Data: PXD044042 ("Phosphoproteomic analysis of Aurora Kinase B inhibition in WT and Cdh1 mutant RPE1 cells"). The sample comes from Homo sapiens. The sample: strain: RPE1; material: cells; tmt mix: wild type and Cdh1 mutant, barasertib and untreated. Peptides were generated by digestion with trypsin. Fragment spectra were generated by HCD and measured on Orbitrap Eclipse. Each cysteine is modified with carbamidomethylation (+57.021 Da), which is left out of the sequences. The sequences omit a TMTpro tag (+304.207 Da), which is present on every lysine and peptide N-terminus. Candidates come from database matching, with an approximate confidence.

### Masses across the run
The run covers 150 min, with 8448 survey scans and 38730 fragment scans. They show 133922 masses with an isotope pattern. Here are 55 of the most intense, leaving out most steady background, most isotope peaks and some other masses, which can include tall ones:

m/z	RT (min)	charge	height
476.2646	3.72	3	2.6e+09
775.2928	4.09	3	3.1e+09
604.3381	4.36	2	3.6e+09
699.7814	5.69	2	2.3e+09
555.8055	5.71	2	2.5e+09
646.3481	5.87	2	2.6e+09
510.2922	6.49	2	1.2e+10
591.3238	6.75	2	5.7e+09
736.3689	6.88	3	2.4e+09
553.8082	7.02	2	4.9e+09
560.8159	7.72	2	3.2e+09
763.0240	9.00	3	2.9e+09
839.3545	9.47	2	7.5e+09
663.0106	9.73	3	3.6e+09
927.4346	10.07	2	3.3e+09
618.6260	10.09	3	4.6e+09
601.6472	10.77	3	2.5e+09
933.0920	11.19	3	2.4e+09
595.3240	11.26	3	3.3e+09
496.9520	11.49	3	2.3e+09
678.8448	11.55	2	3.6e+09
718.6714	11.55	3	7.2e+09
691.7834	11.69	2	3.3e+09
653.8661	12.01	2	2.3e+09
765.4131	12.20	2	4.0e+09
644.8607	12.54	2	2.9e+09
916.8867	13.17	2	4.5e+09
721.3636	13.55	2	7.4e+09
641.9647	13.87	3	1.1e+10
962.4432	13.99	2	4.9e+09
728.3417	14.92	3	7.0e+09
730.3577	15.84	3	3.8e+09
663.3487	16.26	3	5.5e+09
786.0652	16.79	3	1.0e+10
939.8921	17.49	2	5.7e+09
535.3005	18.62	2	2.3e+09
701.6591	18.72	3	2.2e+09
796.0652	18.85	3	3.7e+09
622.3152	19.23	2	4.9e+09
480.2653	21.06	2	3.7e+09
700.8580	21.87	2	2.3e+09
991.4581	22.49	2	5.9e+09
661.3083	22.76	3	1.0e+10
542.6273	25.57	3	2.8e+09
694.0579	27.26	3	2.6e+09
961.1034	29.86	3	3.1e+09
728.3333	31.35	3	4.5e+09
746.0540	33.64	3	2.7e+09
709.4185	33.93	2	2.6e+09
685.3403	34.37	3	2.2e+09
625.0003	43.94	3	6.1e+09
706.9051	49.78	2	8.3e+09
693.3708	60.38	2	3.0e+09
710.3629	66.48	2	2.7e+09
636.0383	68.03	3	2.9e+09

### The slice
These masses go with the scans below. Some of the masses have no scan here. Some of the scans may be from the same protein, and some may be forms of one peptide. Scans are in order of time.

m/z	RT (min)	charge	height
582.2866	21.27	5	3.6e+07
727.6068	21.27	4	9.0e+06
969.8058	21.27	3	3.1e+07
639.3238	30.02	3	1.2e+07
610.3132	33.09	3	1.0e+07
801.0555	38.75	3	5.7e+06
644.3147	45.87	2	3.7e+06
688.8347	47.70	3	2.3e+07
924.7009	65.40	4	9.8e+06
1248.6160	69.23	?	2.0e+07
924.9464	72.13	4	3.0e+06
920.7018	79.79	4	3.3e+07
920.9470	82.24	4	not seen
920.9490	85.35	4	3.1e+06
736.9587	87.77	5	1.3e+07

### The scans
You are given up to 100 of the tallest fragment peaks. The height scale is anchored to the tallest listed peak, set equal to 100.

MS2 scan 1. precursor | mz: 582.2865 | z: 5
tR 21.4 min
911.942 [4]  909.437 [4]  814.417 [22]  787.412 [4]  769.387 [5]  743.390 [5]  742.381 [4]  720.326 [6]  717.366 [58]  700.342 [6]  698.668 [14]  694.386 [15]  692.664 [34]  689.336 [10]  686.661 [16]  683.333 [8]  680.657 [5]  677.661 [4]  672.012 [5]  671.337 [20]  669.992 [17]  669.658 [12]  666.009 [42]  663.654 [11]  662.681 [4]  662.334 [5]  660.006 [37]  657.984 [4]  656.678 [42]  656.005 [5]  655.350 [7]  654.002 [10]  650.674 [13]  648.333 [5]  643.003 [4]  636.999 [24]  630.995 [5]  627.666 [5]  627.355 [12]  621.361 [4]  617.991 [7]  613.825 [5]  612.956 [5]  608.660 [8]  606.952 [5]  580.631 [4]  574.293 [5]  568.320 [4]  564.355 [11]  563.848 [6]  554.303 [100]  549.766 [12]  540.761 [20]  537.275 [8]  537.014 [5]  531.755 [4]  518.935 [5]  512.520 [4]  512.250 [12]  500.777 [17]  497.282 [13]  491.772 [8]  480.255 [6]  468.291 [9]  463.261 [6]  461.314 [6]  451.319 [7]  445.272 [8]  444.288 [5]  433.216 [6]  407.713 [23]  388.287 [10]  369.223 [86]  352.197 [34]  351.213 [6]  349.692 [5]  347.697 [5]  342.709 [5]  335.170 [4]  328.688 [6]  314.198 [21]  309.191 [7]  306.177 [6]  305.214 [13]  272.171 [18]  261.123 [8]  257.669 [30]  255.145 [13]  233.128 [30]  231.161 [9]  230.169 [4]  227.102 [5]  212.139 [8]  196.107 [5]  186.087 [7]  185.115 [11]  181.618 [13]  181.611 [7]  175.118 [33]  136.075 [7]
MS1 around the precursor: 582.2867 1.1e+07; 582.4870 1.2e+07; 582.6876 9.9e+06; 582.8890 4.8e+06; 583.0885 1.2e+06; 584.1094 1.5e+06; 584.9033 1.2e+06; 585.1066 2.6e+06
Best match: RPS(ph)GTGTGPEDGRPSLGSPYGQPPR
Probability: 0.95
Source protein: PDZ and LIM domain protein 4 (PDLIM4, P50479)
Marked peaks: 554.303 is y5+, 369.223 is y3+, 717.366 is y6+, 352.197 is y3-NH3+, 175.118 is y1+, 233.128 is int(PY-CO), 407.713 is y7++, 814.417 is y7+, 314.198 is b3-H3PO4++, 540.761 is b8-H2O++, 671.337 is b11-H3PO4++, 272.171 is y2+, 669.992 is b17+++ M+1, 500.777 is b8-H3PO4++, 698.668 is b18+++, 255.145 is y2-NH3+, 497.282 is y4+, 305.214 is tag ion, 669.658 is b17+++, 549.766 is b8++, 512.250 is b7-H2O++, 185.115 is y3++, 231.161 is b1++, 537.275 is y5-NH3+, 261.123 is int(PY), 136.075 is Imm-Y, 186.087 is int(GQ), 720.326 is b11++, 480.255 is y4-NH3+, 433.216 is b5-H2O++, 461.314 is b1+, 700.342 is y6-NH3+, 351.213 is y3-H2O+, 227.102 is int(PE), 612.956 is b15+++, 342.709 is b4-H3PO4++, 613.825 is b10-H3PO4++

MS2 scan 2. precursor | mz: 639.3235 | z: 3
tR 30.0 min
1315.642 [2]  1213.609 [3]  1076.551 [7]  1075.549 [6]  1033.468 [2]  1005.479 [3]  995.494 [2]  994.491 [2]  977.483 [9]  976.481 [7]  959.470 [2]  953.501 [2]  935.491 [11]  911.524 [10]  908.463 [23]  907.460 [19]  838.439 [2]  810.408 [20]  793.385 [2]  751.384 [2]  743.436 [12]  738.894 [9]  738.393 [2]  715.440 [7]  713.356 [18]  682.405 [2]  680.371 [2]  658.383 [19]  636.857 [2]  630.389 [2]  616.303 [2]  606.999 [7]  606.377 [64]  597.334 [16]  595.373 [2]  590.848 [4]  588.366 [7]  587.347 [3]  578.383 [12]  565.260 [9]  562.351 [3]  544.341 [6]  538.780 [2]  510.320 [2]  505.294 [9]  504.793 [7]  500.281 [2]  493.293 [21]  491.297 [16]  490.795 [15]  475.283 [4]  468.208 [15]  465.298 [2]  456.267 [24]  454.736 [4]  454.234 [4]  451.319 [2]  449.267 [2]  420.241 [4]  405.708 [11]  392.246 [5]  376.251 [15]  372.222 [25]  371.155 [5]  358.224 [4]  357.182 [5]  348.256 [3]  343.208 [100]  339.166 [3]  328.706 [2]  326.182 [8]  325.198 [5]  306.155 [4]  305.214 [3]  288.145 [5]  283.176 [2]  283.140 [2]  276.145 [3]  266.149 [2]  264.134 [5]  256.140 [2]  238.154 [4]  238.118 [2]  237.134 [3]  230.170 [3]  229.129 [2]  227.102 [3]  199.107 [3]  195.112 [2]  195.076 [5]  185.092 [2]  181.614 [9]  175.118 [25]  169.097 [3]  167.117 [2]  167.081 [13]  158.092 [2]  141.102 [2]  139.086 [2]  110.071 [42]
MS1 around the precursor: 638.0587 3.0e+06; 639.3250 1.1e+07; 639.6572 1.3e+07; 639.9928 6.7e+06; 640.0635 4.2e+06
Best match: STLHVS(ph)PPPSADPAR
Probability: 0.99
Source protein: PDZ and LIM domain protein 4 (PDLIM4, P50479)
Marked peaks: 343.208 is y3+, 606.377 is b3+, 110.071 is Imm-H, 372.222 is b4++, 175.118 is y1+, 456.267 is b6-H3PO4++, 493.293 is b2+, 810.408 is y8+, 907.460 is y9+, 713.356 is y7+, 468.208 is int(PPSAD), 167.081 is int(PS-H2O), 578.383 is a3+, 743.436 is b4+, 405.708 is y8++, 911.524 is b6-H3PO4+, 977.483 is y10-H3PO4+ M+1, 565.260 is int(PPPSAD), 505.294 is b7-H3PO4++ M+1, 326.182 is y3-NH3+, 976.481 is y10-H3PO4+, 1076.551 is y11-H3PO4+ M+1, 715.440 is a4+, 504.793 is b7-H3PO4++, 588.366 is b3-H2O+, 1075.549 is y11-H3PO4+, 392.246 is b1+, 357.182 is y7++, 371.155 is int(PSAD), 325.198 is y3-H2O+, 475.283 is b2-H2O+, 454.736 is y9++ M+1, 454.234 is y9++, 305.214 is tag ion, 237.134 is int(HV), 169.097 is int(PA), 616.303 is y6+, 158.092 is y1-NH3+, 195.112 is int(PP), 185.092 is int(PS), 465.298 is a2+, 738.393 is b12-H3PO4++, 793.385 is y8-NH3+, 229.129 is y2-NH3+, 167.117 is int(PP-CO), 141.102 is int(PA-CO)

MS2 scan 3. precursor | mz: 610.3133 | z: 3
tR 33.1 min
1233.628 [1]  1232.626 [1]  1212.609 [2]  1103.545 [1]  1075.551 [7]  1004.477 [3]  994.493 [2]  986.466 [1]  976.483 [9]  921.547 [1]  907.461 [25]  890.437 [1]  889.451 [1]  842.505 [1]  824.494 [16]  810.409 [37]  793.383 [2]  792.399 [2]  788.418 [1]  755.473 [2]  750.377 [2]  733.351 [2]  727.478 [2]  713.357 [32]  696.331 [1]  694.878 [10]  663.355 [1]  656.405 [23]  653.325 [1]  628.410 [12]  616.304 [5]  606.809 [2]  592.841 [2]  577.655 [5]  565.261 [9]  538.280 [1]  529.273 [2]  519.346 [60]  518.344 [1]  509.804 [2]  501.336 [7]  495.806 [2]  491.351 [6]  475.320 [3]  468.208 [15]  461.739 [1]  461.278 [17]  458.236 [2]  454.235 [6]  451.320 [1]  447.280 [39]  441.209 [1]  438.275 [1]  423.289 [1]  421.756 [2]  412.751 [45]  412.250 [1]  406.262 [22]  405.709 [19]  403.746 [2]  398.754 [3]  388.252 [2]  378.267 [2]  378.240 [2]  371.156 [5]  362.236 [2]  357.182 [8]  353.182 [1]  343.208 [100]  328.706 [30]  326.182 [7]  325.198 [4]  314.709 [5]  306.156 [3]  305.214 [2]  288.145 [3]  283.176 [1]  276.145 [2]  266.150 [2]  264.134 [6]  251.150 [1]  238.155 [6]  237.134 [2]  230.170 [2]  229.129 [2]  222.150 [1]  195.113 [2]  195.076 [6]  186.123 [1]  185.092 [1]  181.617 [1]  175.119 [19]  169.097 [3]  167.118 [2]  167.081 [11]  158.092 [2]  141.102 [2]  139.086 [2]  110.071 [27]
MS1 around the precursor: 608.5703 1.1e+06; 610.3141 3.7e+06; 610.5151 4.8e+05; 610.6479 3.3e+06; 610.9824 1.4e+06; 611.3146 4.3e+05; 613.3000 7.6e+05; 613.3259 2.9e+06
Relative to scan 2, the neutral mass is about 87.03 Da lighter. Shared peaks include scan 2's y3+, y6+, y7+, y7++, y8+, y8++, y9+ and y9++. Shifted by that mass, divided by the ion's charge: scan 2's b2+ to 406.262 (b1+ here), b3+ to 519.346 (b2+ here), b4+ to 656.405 (b3+ here), b4++ to 328.706 (b3++ here).
Best match: TLHVS(ph)PPPSADPAR
Probability: 0.99
Source protein: PDZ and LIM domain protein 4 (PDLIM4, P50479)
Marked peaks: 343.208 is y3+, 519.346 is b2+, 412.751 is b5-H3PO4++, 810.409 is y8+, 713.357 is y7+, 328.706 is b3++, 110.071 is Imm-H, 907.461 is y9+, 656.405 is b3+, 406.262 is b1+, 405.709 is y8++, 175.119 is y1+, 461.278 is b6-H3PO4++, 824.494 is b5-H3PO4+, 468.208 is int(PPSAD), 628.410 is a3+, 167.081 is int(PS-H2O), 694.878 is b11-H3PO4++, 565.261 is int(PPPSAD), 976.483 is y10-H3PO4+, 357.182 is y7++, 326.182 is y3-NH3+, 501.336 is b2-H2O+, 1075.551 is y11-H3PO4+, 491.351 is a2+, 454.235 is y9++, 371.156 is int(PSAD), 616.304 is y6+, 577.655 is parent-H3PO4+++, 325.198 is y3-H2O+, 169.097 is int(PA), 237.134 is int(HV), 793.383 is y8-NH3+, 755.473 is b4+, 305.214 is tag ion, 195.113 is int(PP), 1212.609 is y12-H3PO4+, 378.267 is a1+, 158.092 is y1-NH3+, 141.102 is int(PA-CO), 529.273 is y5+, 606.809 is y12-H3PO4++, 378.240 is b4++, 229.129 is y2-NH3+, 727.478 is a4+, 458.236 is y4+, 167.118 is int(PP-CO), 792.399 is b12++, 509.804 is b7-H3PO4++, 921.547 is b6-H3PO4+, 441.209 is y4-NH3+, 696.331 is y7-NH3+, 185.092 is int(PS), 538.280 is y11-H3PO4++, 890.437 is y9-NH3+, 889.451 is y9-H2O+, 353.182 is int(PPSA), 663.355 is y13-H3PO4++, 251.150 is int(LH), 461.739 is b5++

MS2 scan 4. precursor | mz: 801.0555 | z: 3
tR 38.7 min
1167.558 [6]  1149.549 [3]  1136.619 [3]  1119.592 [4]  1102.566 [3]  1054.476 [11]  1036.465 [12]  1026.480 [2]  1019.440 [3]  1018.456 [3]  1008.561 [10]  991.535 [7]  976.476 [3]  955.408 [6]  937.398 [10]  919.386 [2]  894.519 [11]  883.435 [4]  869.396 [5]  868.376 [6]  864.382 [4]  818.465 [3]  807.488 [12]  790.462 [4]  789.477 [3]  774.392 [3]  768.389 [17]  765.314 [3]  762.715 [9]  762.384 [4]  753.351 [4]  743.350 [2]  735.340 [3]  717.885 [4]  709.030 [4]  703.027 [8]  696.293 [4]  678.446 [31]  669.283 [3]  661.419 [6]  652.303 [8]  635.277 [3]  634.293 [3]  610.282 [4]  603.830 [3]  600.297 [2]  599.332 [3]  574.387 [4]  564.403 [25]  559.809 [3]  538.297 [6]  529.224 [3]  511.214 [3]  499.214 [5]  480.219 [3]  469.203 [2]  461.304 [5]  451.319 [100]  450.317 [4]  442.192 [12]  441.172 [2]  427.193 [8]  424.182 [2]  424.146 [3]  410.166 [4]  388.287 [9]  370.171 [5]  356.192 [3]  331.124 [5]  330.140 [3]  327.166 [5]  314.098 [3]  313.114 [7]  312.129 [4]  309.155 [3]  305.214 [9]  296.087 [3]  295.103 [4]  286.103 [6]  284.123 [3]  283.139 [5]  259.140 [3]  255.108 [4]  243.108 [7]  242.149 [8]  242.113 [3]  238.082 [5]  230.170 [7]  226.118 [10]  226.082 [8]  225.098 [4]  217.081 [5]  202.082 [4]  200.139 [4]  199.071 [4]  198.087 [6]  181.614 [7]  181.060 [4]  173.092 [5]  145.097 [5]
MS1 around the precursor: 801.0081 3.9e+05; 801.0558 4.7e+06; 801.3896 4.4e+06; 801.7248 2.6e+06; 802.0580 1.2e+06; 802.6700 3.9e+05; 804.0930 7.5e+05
Best match: unassigned

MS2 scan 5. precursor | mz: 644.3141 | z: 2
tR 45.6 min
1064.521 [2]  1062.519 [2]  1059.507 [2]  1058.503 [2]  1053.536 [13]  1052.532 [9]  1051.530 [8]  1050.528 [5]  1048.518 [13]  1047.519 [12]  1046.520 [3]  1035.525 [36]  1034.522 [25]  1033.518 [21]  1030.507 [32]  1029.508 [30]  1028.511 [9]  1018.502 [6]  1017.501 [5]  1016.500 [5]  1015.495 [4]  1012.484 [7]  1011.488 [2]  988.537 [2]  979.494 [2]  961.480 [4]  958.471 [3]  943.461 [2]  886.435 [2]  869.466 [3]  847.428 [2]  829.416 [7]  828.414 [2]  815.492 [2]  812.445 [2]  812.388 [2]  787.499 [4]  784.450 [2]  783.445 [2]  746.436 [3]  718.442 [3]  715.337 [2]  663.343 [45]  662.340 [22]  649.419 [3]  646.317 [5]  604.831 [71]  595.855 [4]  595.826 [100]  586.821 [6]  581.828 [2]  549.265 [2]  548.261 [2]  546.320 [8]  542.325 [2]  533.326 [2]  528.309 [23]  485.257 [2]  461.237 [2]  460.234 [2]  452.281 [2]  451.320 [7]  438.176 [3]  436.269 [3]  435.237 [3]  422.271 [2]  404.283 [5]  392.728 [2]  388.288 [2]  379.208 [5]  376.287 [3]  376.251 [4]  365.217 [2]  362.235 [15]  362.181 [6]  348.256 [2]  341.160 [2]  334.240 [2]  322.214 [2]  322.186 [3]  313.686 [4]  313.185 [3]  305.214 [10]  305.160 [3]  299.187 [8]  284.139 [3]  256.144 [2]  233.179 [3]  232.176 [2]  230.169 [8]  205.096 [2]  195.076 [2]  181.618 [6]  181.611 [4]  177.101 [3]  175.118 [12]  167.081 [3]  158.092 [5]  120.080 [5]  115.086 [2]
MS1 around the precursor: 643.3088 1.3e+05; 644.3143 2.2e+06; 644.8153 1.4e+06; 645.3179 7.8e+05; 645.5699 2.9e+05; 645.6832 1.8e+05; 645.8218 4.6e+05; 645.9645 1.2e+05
Best match: GPS(ph)PWGFR
Probability: 0.90
Source protein: PDZ and LIM domain protein 4 (PDLIM4, P50479)
Marked peaks: 528.309 is b3-H3PO4+, 662.340 is y5+, 362.235 is b1+, 175.118 is y1+, 305.214 is tag ion, 362.181 is y3-NH3+, 158.092 is y1-NH3+, 379.208 is y3+, 120.080 is Imm-F, 305.160 is y2-NH3+, 322.186 is y2+, 828.414 is y7-H3PO4+, 334.240 is a1+, 548.261 is y4-NH3+

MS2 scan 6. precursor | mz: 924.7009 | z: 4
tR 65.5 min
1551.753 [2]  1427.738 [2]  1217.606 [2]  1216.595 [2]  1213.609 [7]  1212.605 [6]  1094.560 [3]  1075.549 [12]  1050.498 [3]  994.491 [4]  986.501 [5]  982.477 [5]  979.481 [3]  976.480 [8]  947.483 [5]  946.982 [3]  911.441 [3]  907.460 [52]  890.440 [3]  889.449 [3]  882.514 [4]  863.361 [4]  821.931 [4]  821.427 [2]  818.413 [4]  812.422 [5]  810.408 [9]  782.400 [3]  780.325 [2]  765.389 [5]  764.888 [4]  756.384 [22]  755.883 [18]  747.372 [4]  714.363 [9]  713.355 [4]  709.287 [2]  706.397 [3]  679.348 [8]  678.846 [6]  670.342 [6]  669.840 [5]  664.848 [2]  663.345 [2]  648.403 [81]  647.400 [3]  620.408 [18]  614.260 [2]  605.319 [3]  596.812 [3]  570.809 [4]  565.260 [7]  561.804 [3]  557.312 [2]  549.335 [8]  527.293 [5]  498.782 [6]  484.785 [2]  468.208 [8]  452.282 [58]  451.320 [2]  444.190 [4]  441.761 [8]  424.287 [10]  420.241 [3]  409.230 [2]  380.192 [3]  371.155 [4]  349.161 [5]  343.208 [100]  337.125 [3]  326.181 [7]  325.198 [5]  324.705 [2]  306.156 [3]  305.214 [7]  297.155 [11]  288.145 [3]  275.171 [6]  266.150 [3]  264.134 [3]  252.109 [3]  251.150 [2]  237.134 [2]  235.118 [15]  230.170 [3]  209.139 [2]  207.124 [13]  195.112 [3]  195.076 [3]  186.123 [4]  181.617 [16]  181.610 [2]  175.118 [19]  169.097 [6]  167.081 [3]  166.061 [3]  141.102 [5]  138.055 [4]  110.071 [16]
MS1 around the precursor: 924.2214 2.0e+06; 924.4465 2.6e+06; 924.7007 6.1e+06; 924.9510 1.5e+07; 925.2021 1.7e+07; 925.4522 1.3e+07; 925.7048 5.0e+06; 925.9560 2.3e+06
Compared with scan 2, the neutral mass is about 1779.83 Da heavier. Recurring here: that scan's y1+, y3+, y7+, y8+ and y9+.
Best match: FPVPHNGSSEATLPAQM(ox)STLHVS(ph)PPPSADPAR
Probability: 0.98
Source protein: PDZ and LIM domain protein 4 (PDLIM4, P50479)
Marked peaks: 343.208 is y3+, 648.403 is b3+, 452.282 is b1+, 907.460 is y9+, 756.384 is b12-H2O++ M+1, 175.118 is y1+, 755.883 is b12-H2O++, 620.408 is a3+, 110.071 is Imm-H, 235.118 is int(PH), 207.124 is int(PH-CO), 1075.549 is y11-H3PO4+, 297.155 is int(PAQ), 424.287 is a1+, 714.363 is b11++, 810.408 is y8+, 976.480 is y10-H3PO4+, 549.335 is b2+, 679.348 is b10++ M+1, 441.761 is b5++, 468.208 is int(PPSAD), 305.214 is tag ion, 326.181 is y3-NH3+, 565.260 is int(PPPSAD), 1213.609 is y12-H3PO4+ M+1, 1212.605 is y12-H3PO4+, 678.846 is b10++, 169.097 is int(PA), 498.782 is b6++, 670.342 is b10-H2O++ M+1, 669.840 is b10-H2O++, 765.389 is b12++ M+1, 812.422 is b13-H2O++, 349.161 is int(PHN), 325.198 is y3-H2O+, 527.293 is b7++, 141.102 is int(PA-CO), 713.355 is y7+, 764.888 is b12++, 371.155 is int(PSAD), 882.514 is b5+, 821.931 is b13++ M+1, 570.809 is b8++, 444.190 is int(PAQM(ox)), 561.804 is b8-H2O++, 605.319 is b9-H2O++, 195.112 is int(PP), 890.440 is y9-NH3+, 889.449 is y9-H2O+, 252.109 is int(HN), 237.134 is int(HV), 209.139 is int(HV-CO), 821.427 is b13++, 251.150 is int(LH), 663.345 is y13-H3PO4++

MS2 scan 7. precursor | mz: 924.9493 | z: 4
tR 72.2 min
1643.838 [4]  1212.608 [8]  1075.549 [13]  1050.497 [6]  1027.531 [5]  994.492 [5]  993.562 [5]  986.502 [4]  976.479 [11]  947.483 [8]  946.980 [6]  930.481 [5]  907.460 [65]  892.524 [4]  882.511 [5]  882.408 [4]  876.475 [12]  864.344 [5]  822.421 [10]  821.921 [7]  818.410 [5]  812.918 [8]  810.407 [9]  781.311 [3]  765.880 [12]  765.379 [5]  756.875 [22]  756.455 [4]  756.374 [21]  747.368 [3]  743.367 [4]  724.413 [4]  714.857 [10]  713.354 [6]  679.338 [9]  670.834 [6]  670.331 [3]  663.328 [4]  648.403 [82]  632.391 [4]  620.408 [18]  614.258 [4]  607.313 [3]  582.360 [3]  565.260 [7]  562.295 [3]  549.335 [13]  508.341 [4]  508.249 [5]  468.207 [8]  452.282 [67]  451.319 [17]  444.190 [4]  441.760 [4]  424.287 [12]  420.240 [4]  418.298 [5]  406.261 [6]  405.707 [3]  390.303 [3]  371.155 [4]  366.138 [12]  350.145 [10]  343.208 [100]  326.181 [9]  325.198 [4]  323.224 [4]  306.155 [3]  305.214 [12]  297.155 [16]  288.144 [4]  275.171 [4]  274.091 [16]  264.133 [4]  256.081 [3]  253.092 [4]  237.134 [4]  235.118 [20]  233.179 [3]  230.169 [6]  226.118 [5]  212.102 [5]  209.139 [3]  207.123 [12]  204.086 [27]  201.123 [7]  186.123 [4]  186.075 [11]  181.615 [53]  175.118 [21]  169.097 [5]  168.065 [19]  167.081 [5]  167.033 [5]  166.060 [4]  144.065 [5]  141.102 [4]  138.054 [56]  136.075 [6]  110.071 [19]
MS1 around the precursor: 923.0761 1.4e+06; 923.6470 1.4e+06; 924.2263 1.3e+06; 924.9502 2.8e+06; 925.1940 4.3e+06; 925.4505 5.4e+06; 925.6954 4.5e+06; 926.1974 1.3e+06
Compared with scan 6, this peptide measures about 0.99 Da heavier. Recurring here: that scan's b3+, b5+, b5++, y1+, y3+, y7+, y8+ and y9+.
Best match: FPVPHN(deam)GS(ph)SEATLPAQM(ox)STLHVSPPPSADPAR
Probability: 0.90
Source protein: PDZ and LIM domain protein 4 (PDLIM4, P50479)
Marked peaks: 343.208 is y3+, 648.403 is b3+, 452.282 is b1+, 907.460 is y9+, 756.875 is b12-H3PO4++ M+1, 175.118 is y1+, 756.374 is b12-H3PO4++, 235.118 is int(PH), 110.071 is Imm-H, 620.408 is a3+, 297.155 is int(PAQ), 1075.549 is y11-H2O+, 549.335 is b2+, 305.214 is tag ion, 207.123 is int(PH-CO), 424.287 is a1+, 976.479 is y10-H2O+, 350.145 is int(PHN(deam)), 810.407 is y8+, 326.181 is y3-NH3+, 468.207 is int(PPSAD), 1212.608 is y12-H2O+, 812.918 is b13-H3PO4++, 565.260 is int(PPPSAD), 713.354 is y7+, 169.097 is int(PA), 882.511 is b5+, 994.492 is y10+, 141.102 is int(PA-CO), 325.198 is y3-H2O+, 253.092 is int(HN(deam)), 371.155 is int(PSAD), 237.134 is int(HV), 441.760 is b5++, 444.190 is int(PAQM(ox)), 670.331 is b10-H3PO4++, 209.139 is int(HV-CO), 405.707 is y8++, 562.295 is b8-H3PO4++

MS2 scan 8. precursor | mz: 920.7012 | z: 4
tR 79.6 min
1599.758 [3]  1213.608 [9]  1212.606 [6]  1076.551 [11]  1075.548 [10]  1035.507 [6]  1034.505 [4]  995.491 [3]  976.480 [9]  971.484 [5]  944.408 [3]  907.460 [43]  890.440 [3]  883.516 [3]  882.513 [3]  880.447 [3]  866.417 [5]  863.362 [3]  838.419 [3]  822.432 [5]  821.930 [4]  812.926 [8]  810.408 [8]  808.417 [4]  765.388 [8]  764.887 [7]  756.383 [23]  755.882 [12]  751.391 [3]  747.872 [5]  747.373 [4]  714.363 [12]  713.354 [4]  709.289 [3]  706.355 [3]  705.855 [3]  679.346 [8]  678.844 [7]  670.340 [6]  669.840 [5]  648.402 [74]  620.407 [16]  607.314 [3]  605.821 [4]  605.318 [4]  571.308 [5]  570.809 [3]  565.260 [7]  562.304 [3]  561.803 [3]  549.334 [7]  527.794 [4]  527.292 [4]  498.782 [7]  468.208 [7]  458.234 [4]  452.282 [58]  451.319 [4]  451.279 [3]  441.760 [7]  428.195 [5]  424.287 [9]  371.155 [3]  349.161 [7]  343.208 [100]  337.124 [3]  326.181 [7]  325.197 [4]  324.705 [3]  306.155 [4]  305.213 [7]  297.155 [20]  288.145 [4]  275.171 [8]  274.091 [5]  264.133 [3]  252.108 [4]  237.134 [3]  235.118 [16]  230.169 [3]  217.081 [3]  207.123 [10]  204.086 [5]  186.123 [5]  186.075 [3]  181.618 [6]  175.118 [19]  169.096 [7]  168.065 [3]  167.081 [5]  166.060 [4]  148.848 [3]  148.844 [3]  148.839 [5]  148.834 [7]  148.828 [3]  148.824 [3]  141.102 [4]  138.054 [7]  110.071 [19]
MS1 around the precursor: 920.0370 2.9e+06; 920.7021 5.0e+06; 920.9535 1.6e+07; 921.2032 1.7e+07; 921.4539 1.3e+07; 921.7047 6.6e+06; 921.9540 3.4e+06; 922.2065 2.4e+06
Relative to scan 6, the neutral mass is about 16.00 Da lighter. Shared peaks include scan 6's b10++, b11++, b12++, y1+, y3+, y7+, y8+ and y9+.
Best match: FPVPHNGSSEATLPAQMSTLHVS(ph)PPPSADPAR
Probability: 0.99
Source protein: PDZ and LIM domain protein 4 (PDLIM4, P50479)
Marked peaks: 343.208 is y3+, 648.402 is b3+, 452.282 is b1+, 907.460 is y9+, 297.155 is int(PAQ), 110.071 is Imm-H, 175.118 is y1+, 235.118 is int(PH), 620.407 is a3+, 714.363 is b11++, 755.882 is b12-H2O++, 1076.551 is y11-H3PO4+ M+1, 207.123 is int(PH-CO), 1075.548 is y11-H3PO4+, 424.287 is a1+, 976.480 is y10-H3PO4+, 810.408 is y8+, 679.346 is b10++ M+1, 765.388 is b12++ M+1, 678.844 is b10++, 169.096 is int(PA), 498.782 is b6++, 764.887 is b12++, 441.760 is b5++, 468.208 is int(PPSAD), 349.161 is int(PHN), 326.181 is y3-NH3+, 549.334 is b2+, 305.213 is tag ion, 565.260 is int(PPPSAD), 1212.606 is y12-H3PO4+, 670.340 is b10-H2O++ M+1, 669.840 is b10-H2O++, 428.195 is int(PAQM), 713.354 is y7+, 605.821 is b9-H2O++ M+1, 458.234 is y4+, 252.108 is int(HN), 141.102 is int(PA-CO), 527.794 is b7++ M+1, 325.197 is y3-H2O+, 527.292 is b7++, 605.318 is b9-H2O++, 562.304 is b8-H2O++ M+1, 883.516 is b5+ M+1, 882.513 is b5+, 706.355 is b11-NH3++ M+1, 705.855 is b11-NH3++, 890.440 is y9-NH3+, 371.155 is int(PSAD), 237.134 is int(HV), 570.809 is b8++, 217.081 is int(SE), 561.803 is b8-H2O++

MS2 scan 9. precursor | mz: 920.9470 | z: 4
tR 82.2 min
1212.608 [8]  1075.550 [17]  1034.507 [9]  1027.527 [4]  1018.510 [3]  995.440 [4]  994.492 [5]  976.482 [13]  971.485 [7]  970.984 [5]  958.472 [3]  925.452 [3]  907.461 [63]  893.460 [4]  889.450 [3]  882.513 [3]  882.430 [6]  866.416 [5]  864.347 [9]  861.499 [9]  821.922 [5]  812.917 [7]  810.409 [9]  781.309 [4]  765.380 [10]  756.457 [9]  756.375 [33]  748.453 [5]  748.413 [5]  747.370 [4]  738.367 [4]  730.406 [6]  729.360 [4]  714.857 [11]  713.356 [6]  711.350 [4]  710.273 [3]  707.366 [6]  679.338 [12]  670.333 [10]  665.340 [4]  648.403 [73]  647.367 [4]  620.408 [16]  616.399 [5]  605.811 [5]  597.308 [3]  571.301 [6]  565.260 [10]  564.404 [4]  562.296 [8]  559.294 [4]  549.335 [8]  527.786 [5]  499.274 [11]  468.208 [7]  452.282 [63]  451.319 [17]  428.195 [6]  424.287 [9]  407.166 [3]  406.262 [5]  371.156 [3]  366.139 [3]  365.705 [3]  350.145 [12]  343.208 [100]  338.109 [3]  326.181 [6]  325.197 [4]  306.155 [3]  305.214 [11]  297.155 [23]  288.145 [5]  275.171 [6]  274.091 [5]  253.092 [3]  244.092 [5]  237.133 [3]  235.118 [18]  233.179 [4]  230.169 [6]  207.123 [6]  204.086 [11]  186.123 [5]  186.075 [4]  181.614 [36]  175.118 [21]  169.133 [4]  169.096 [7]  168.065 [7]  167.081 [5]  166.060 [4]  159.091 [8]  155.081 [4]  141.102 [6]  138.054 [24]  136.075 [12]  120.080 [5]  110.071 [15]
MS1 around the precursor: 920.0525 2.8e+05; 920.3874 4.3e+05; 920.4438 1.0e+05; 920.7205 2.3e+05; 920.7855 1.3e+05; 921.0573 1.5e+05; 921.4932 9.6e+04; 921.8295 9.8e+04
Compared with scan 8, the neutral mass is about 0.98 Da heavier. Recurring here: scan 8's b2+, b3+, b5+, y1+, y3+, y7+, y8+ and y9+. Moved by the same mass, divided by the ion's charge: scan 8's b6++ to 499.274, b7++ to 527.786.
Best match: FPVPHN(deam)GS(ph)SEATLPAQMSTLHVSPPPSADPAR
Probability: 0.90
Source protein: PDZ and LIM domain protein 4 (PDLIM4, P50479)
Marked peaks: 343.208 is y3+, 648.403 is b3+, 907.461 is y9+, 452.282 is b1+, 756.375 is b12-H3PO4++, 297.155 is int(PAQ), 175.118 is y1+, 235.118 is int(PH), 1075.550 is y11-H2O+, 620.408 is a3+, 110.071 is Imm-H, 976.482 is y10-H2O+, 350.145 is int(PHN(deam)), 499.274 is b6++, 305.214 is tag ion, 670.333 is b10-H3PO4++, 565.260 is int(PPPSAD), 810.409 is y8+, 424.287 is a1+, 549.335 is b2+, 1212.608 is y12-H2O+, 562.296 is b8-H3PO4++, 971.485 is y19-NH3++, 169.096 is int(PA), 812.917 is b13-H3PO4++, 468.208 is int(PPSAD), 713.356 is y7+, 207.123 is int(PH-CO), 141.102 is int(PA-CO), 326.181 is y3-NH3+, 428.195 is int(PAQM), 994.492 is y10+, 527.786 is b7++, 120.080 is Imm-F, 970.984 is y19-H2O++, 605.811 is b9-H3PO4++, 325.197 is y3-H2O+, 1027.527 is y20-H2O++, 253.092 is int(HN(deam)), 237.133 is int(HV), 882.513 is b5+, 371.156 is int(PSAD), 889.450 is y9-H2O+, 407.166 is int(PHN(deam)G)

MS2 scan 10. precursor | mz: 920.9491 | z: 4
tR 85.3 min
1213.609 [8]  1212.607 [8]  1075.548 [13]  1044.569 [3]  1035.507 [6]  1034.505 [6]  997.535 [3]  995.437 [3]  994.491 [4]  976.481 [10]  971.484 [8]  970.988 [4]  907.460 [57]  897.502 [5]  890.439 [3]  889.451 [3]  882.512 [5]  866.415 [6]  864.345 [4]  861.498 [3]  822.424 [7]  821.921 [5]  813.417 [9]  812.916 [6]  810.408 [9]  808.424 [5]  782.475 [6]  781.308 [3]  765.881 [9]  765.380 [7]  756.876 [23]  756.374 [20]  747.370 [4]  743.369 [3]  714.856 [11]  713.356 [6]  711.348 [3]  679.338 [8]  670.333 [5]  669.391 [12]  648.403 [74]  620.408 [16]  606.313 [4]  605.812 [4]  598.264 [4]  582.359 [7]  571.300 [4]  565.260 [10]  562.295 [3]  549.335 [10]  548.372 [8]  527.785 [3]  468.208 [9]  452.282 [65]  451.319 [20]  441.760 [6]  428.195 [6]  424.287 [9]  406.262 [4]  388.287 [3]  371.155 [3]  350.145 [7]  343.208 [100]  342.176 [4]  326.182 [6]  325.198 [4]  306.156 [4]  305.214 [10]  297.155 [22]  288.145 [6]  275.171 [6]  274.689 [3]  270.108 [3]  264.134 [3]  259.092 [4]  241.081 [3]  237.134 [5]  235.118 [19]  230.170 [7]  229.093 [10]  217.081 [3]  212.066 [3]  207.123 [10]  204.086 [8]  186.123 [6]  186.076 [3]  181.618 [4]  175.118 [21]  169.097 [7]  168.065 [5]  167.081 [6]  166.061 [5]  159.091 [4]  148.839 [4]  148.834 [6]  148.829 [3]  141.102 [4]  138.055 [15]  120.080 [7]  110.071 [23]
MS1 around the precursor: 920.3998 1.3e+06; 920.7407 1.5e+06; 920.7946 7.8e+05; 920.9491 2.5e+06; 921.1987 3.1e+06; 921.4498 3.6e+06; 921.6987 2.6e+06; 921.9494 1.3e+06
Same precursor as scan 9, but 3 min later. Shared peaks include that scan's b5+, b7++, y1+, y3+, y7+, y8+, y9+ and y10+.
Best match: FPVPHN(deam)GS(ph)SEATLPAQMSTLHVSPPPSADPAR
Probability: 0.90
Source protein: PDZ and LIM domain protein 4 (PDLIM4, P50479)
Marked peaks: 343.208 is y3+, 648.403 is b3+, 452.282 is b1+, 907.460 is y9+, 110.071 is Imm-H, 756.876 is b12-H3PO4++ M+1, 297.155 is int(PAQ), 175.118 is y1+, 756.374 is b12-H3PO4++, 235.118 is int(PH), 620.408 is a3+, 1075.548 is y11-H2O+, 207.123 is int(PH-CO), 305.214 is tag ion, 976.481 is y10-H2O+, 565.260 is int(PPPSAD), 549.335 is b2+, 424.287 is a1+, 810.408 is y8+, 468.208 is int(PPSAD), 813.417 is b13-H3PO4++ M+1, 971.484 is y19-NH3++, 1213.609 is y12-H2O+ M+1, 1212.607 is y12-H2O+, 350.145 is int(PHN(deam)), 169.097 is int(PA), 120.080 is Imm-F, 713.356 is y7+, 812.916 is b13-H3PO4++, 441.760 is b5++, 326.182 is y3-NH3+, 428.195 is int(PAQM), 237.134 is int(HV), 882.512 is b5+, 670.333 is b10-H3PO4++, 141.102 is int(PA-CO), 606.313 is b9-H3PO4++ M+1, 994.491 is y10+, 605.812 is b9-H3PO4++, 325.198 is y3-H2O+, 970.988 is y19-H2O++, 371.155 is int(PSAD), 889.451 is y9-H2O+, 527.785 is b7++, 562.295 is b8-H3PO4++, 217.081 is int(SE), 890.439 is y9-NH3+, 997.535 is b6+

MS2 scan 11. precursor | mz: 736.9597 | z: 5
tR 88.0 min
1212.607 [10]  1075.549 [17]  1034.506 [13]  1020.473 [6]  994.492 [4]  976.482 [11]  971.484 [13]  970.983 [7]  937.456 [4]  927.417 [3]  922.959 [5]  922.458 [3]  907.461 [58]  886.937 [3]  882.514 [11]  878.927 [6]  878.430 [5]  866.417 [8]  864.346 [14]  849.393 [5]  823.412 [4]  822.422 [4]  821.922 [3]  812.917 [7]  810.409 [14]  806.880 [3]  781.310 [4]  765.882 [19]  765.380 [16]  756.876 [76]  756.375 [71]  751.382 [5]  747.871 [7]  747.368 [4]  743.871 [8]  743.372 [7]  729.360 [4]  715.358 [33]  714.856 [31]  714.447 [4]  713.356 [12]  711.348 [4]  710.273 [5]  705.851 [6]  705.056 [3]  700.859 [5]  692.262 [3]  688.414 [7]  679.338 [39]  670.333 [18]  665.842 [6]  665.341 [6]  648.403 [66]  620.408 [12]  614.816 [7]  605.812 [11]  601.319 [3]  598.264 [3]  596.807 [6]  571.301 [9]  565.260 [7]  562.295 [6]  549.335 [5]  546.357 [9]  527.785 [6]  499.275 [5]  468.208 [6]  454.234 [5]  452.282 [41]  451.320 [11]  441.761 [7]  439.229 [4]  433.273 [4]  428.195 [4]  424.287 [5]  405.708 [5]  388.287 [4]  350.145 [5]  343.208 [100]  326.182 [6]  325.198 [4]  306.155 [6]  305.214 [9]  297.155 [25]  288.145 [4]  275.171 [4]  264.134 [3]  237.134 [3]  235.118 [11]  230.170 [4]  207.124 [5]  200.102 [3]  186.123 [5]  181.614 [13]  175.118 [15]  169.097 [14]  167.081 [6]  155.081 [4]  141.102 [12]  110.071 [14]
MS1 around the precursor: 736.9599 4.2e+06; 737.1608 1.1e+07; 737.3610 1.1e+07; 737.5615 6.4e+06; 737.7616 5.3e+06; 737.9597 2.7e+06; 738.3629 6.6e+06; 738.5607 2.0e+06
Same neutral mass as scan 9, in a different charge state, but 6 min later. A modification may sit on another residue here, which would move the fragments between the two sites. Recurring here: scan 9's b5+, b6++, b7++, y1+, y3+, y7+, y8+ and y9+.
Best match: FPVPHN(deam)GSSEATLPAQMSTLHVS(ph)PPPSADPAR
Probability: 0.90
Source protein: PDZ and LIM domain protein 4 (PDLIM4, P50479)
Marked peaks: 343.208 is y3+, 756.876 is b12-H2O++ M+1, 756.375 is b12-H2O++, 648.403 is b3+, 907.461 is y9+, 452.282 is b1+, 679.338 is b10++, 715.358 is b11++ M+1, 714.856 is b11++, 297.155 is int(PAQ), 765.882 is b12++ M+1, 670.333 is b10-H2O++, 1075.549 is y11-H3PO4+, 765.380 is b12++, 175.118 is y1+, 169.097 is int(PA), 810.409 is y8+, 110.071 is Imm-H, 971.484 is y19-H3PO4++ M+1, 620.408 is a3+, 713.356 is y7+, 141.102 is int(PA-CO), 882.514 is b5+, 605.812 is b9-H2O++, 235.118 is int(PH), 976.482 is y10-H3PO4+, 1212.607 is y12-H3PO4+, 571.301 is b8++, 305.214 is tag ion, 812.917 is b13-H2O++, 970.983 is y19-H3PO4++, 565.260 is int(PPPSAD), 614.816 is b9++, 441.761 is b5++, 326.182 is y3-NH3+, 468.208 is int(PPSAD), 527.785 is b7++, 705.851 is b11-H2O++, 562.295 is b8-H2O++, 424.287 is a1+, 454.234 is y9++, 549.335 is b2+, 922.959 is y18-H3PO4++ M+1, 405.708 is y8++, 499.275 is b6++, 350.145 is int(PHN(deam)), 207.124 is int(PH-CO), 439.229 is int(STLH), 428.195 is int(PAQM), 822.422 is b13++ M+1, 325.198 is y3-H2O+, 237.134 is int(HV), 886.937 is y17-H3PO4++, 200.102 is int(AQ), 821.922 is b13++, 922.458 is y18-H3PO4++, 927.417 is y17-NH3++

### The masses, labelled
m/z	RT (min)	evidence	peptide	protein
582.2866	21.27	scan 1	RPS(ph)GTGTGPEDGRPSLGSPYGQPPR	PDLIM4
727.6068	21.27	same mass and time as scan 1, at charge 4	RPS(ph)GTGTGPEDGRPSLGSPYGQPPR	PDLIM4
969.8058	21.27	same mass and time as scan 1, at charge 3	RPS(ph)GTGTGPEDGRPSLGSPYGQPPR	PDLIM4
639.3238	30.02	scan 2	STLHVS(ph)PPPSADPAR	PDLIM4
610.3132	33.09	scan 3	TLHVS(ph)PPPSADPAR	PDLIM4
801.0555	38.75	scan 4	not assigned	-
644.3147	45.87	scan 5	GPS(ph)PWGFR	PDLIM4
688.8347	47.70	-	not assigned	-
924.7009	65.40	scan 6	FPVPHNGSSEATLPAQM(ox)STLHVS(ph)PPPSADPAR	PDLIM4
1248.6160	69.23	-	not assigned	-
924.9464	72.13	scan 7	FPVPHN(deam)GS(ph)SEATLPAQM(ox)STLHVSPPPSADPAR	PDLIM4
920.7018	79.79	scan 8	FPVPHNGSSEATLPAQMSTLHVS(ph)PPPSADPAR	PDLIM4
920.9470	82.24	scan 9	FPVPHN(deam)GS(ph)SEATLPAQMSTLHVSPPPSADPAR	PDLIM4
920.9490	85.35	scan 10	FPVPHN(deam)GS(ph)SEATLPAQMSTLHVSPPPSADPAR	PDLIM4
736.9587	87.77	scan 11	FPVPHN(deam)GSSEATLPAQMSTLHVS(ph)PPPSADPAR	PDLIM4

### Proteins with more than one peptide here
- Scans 1, 2, 3, 5, 6, 7, 8, 9, 10 and 11: 5 peptides of PDZ and LIM domain protein 4 (PDLIM4, P50479). These scans cover residues 9-16 and 118-174 of its 330 residues.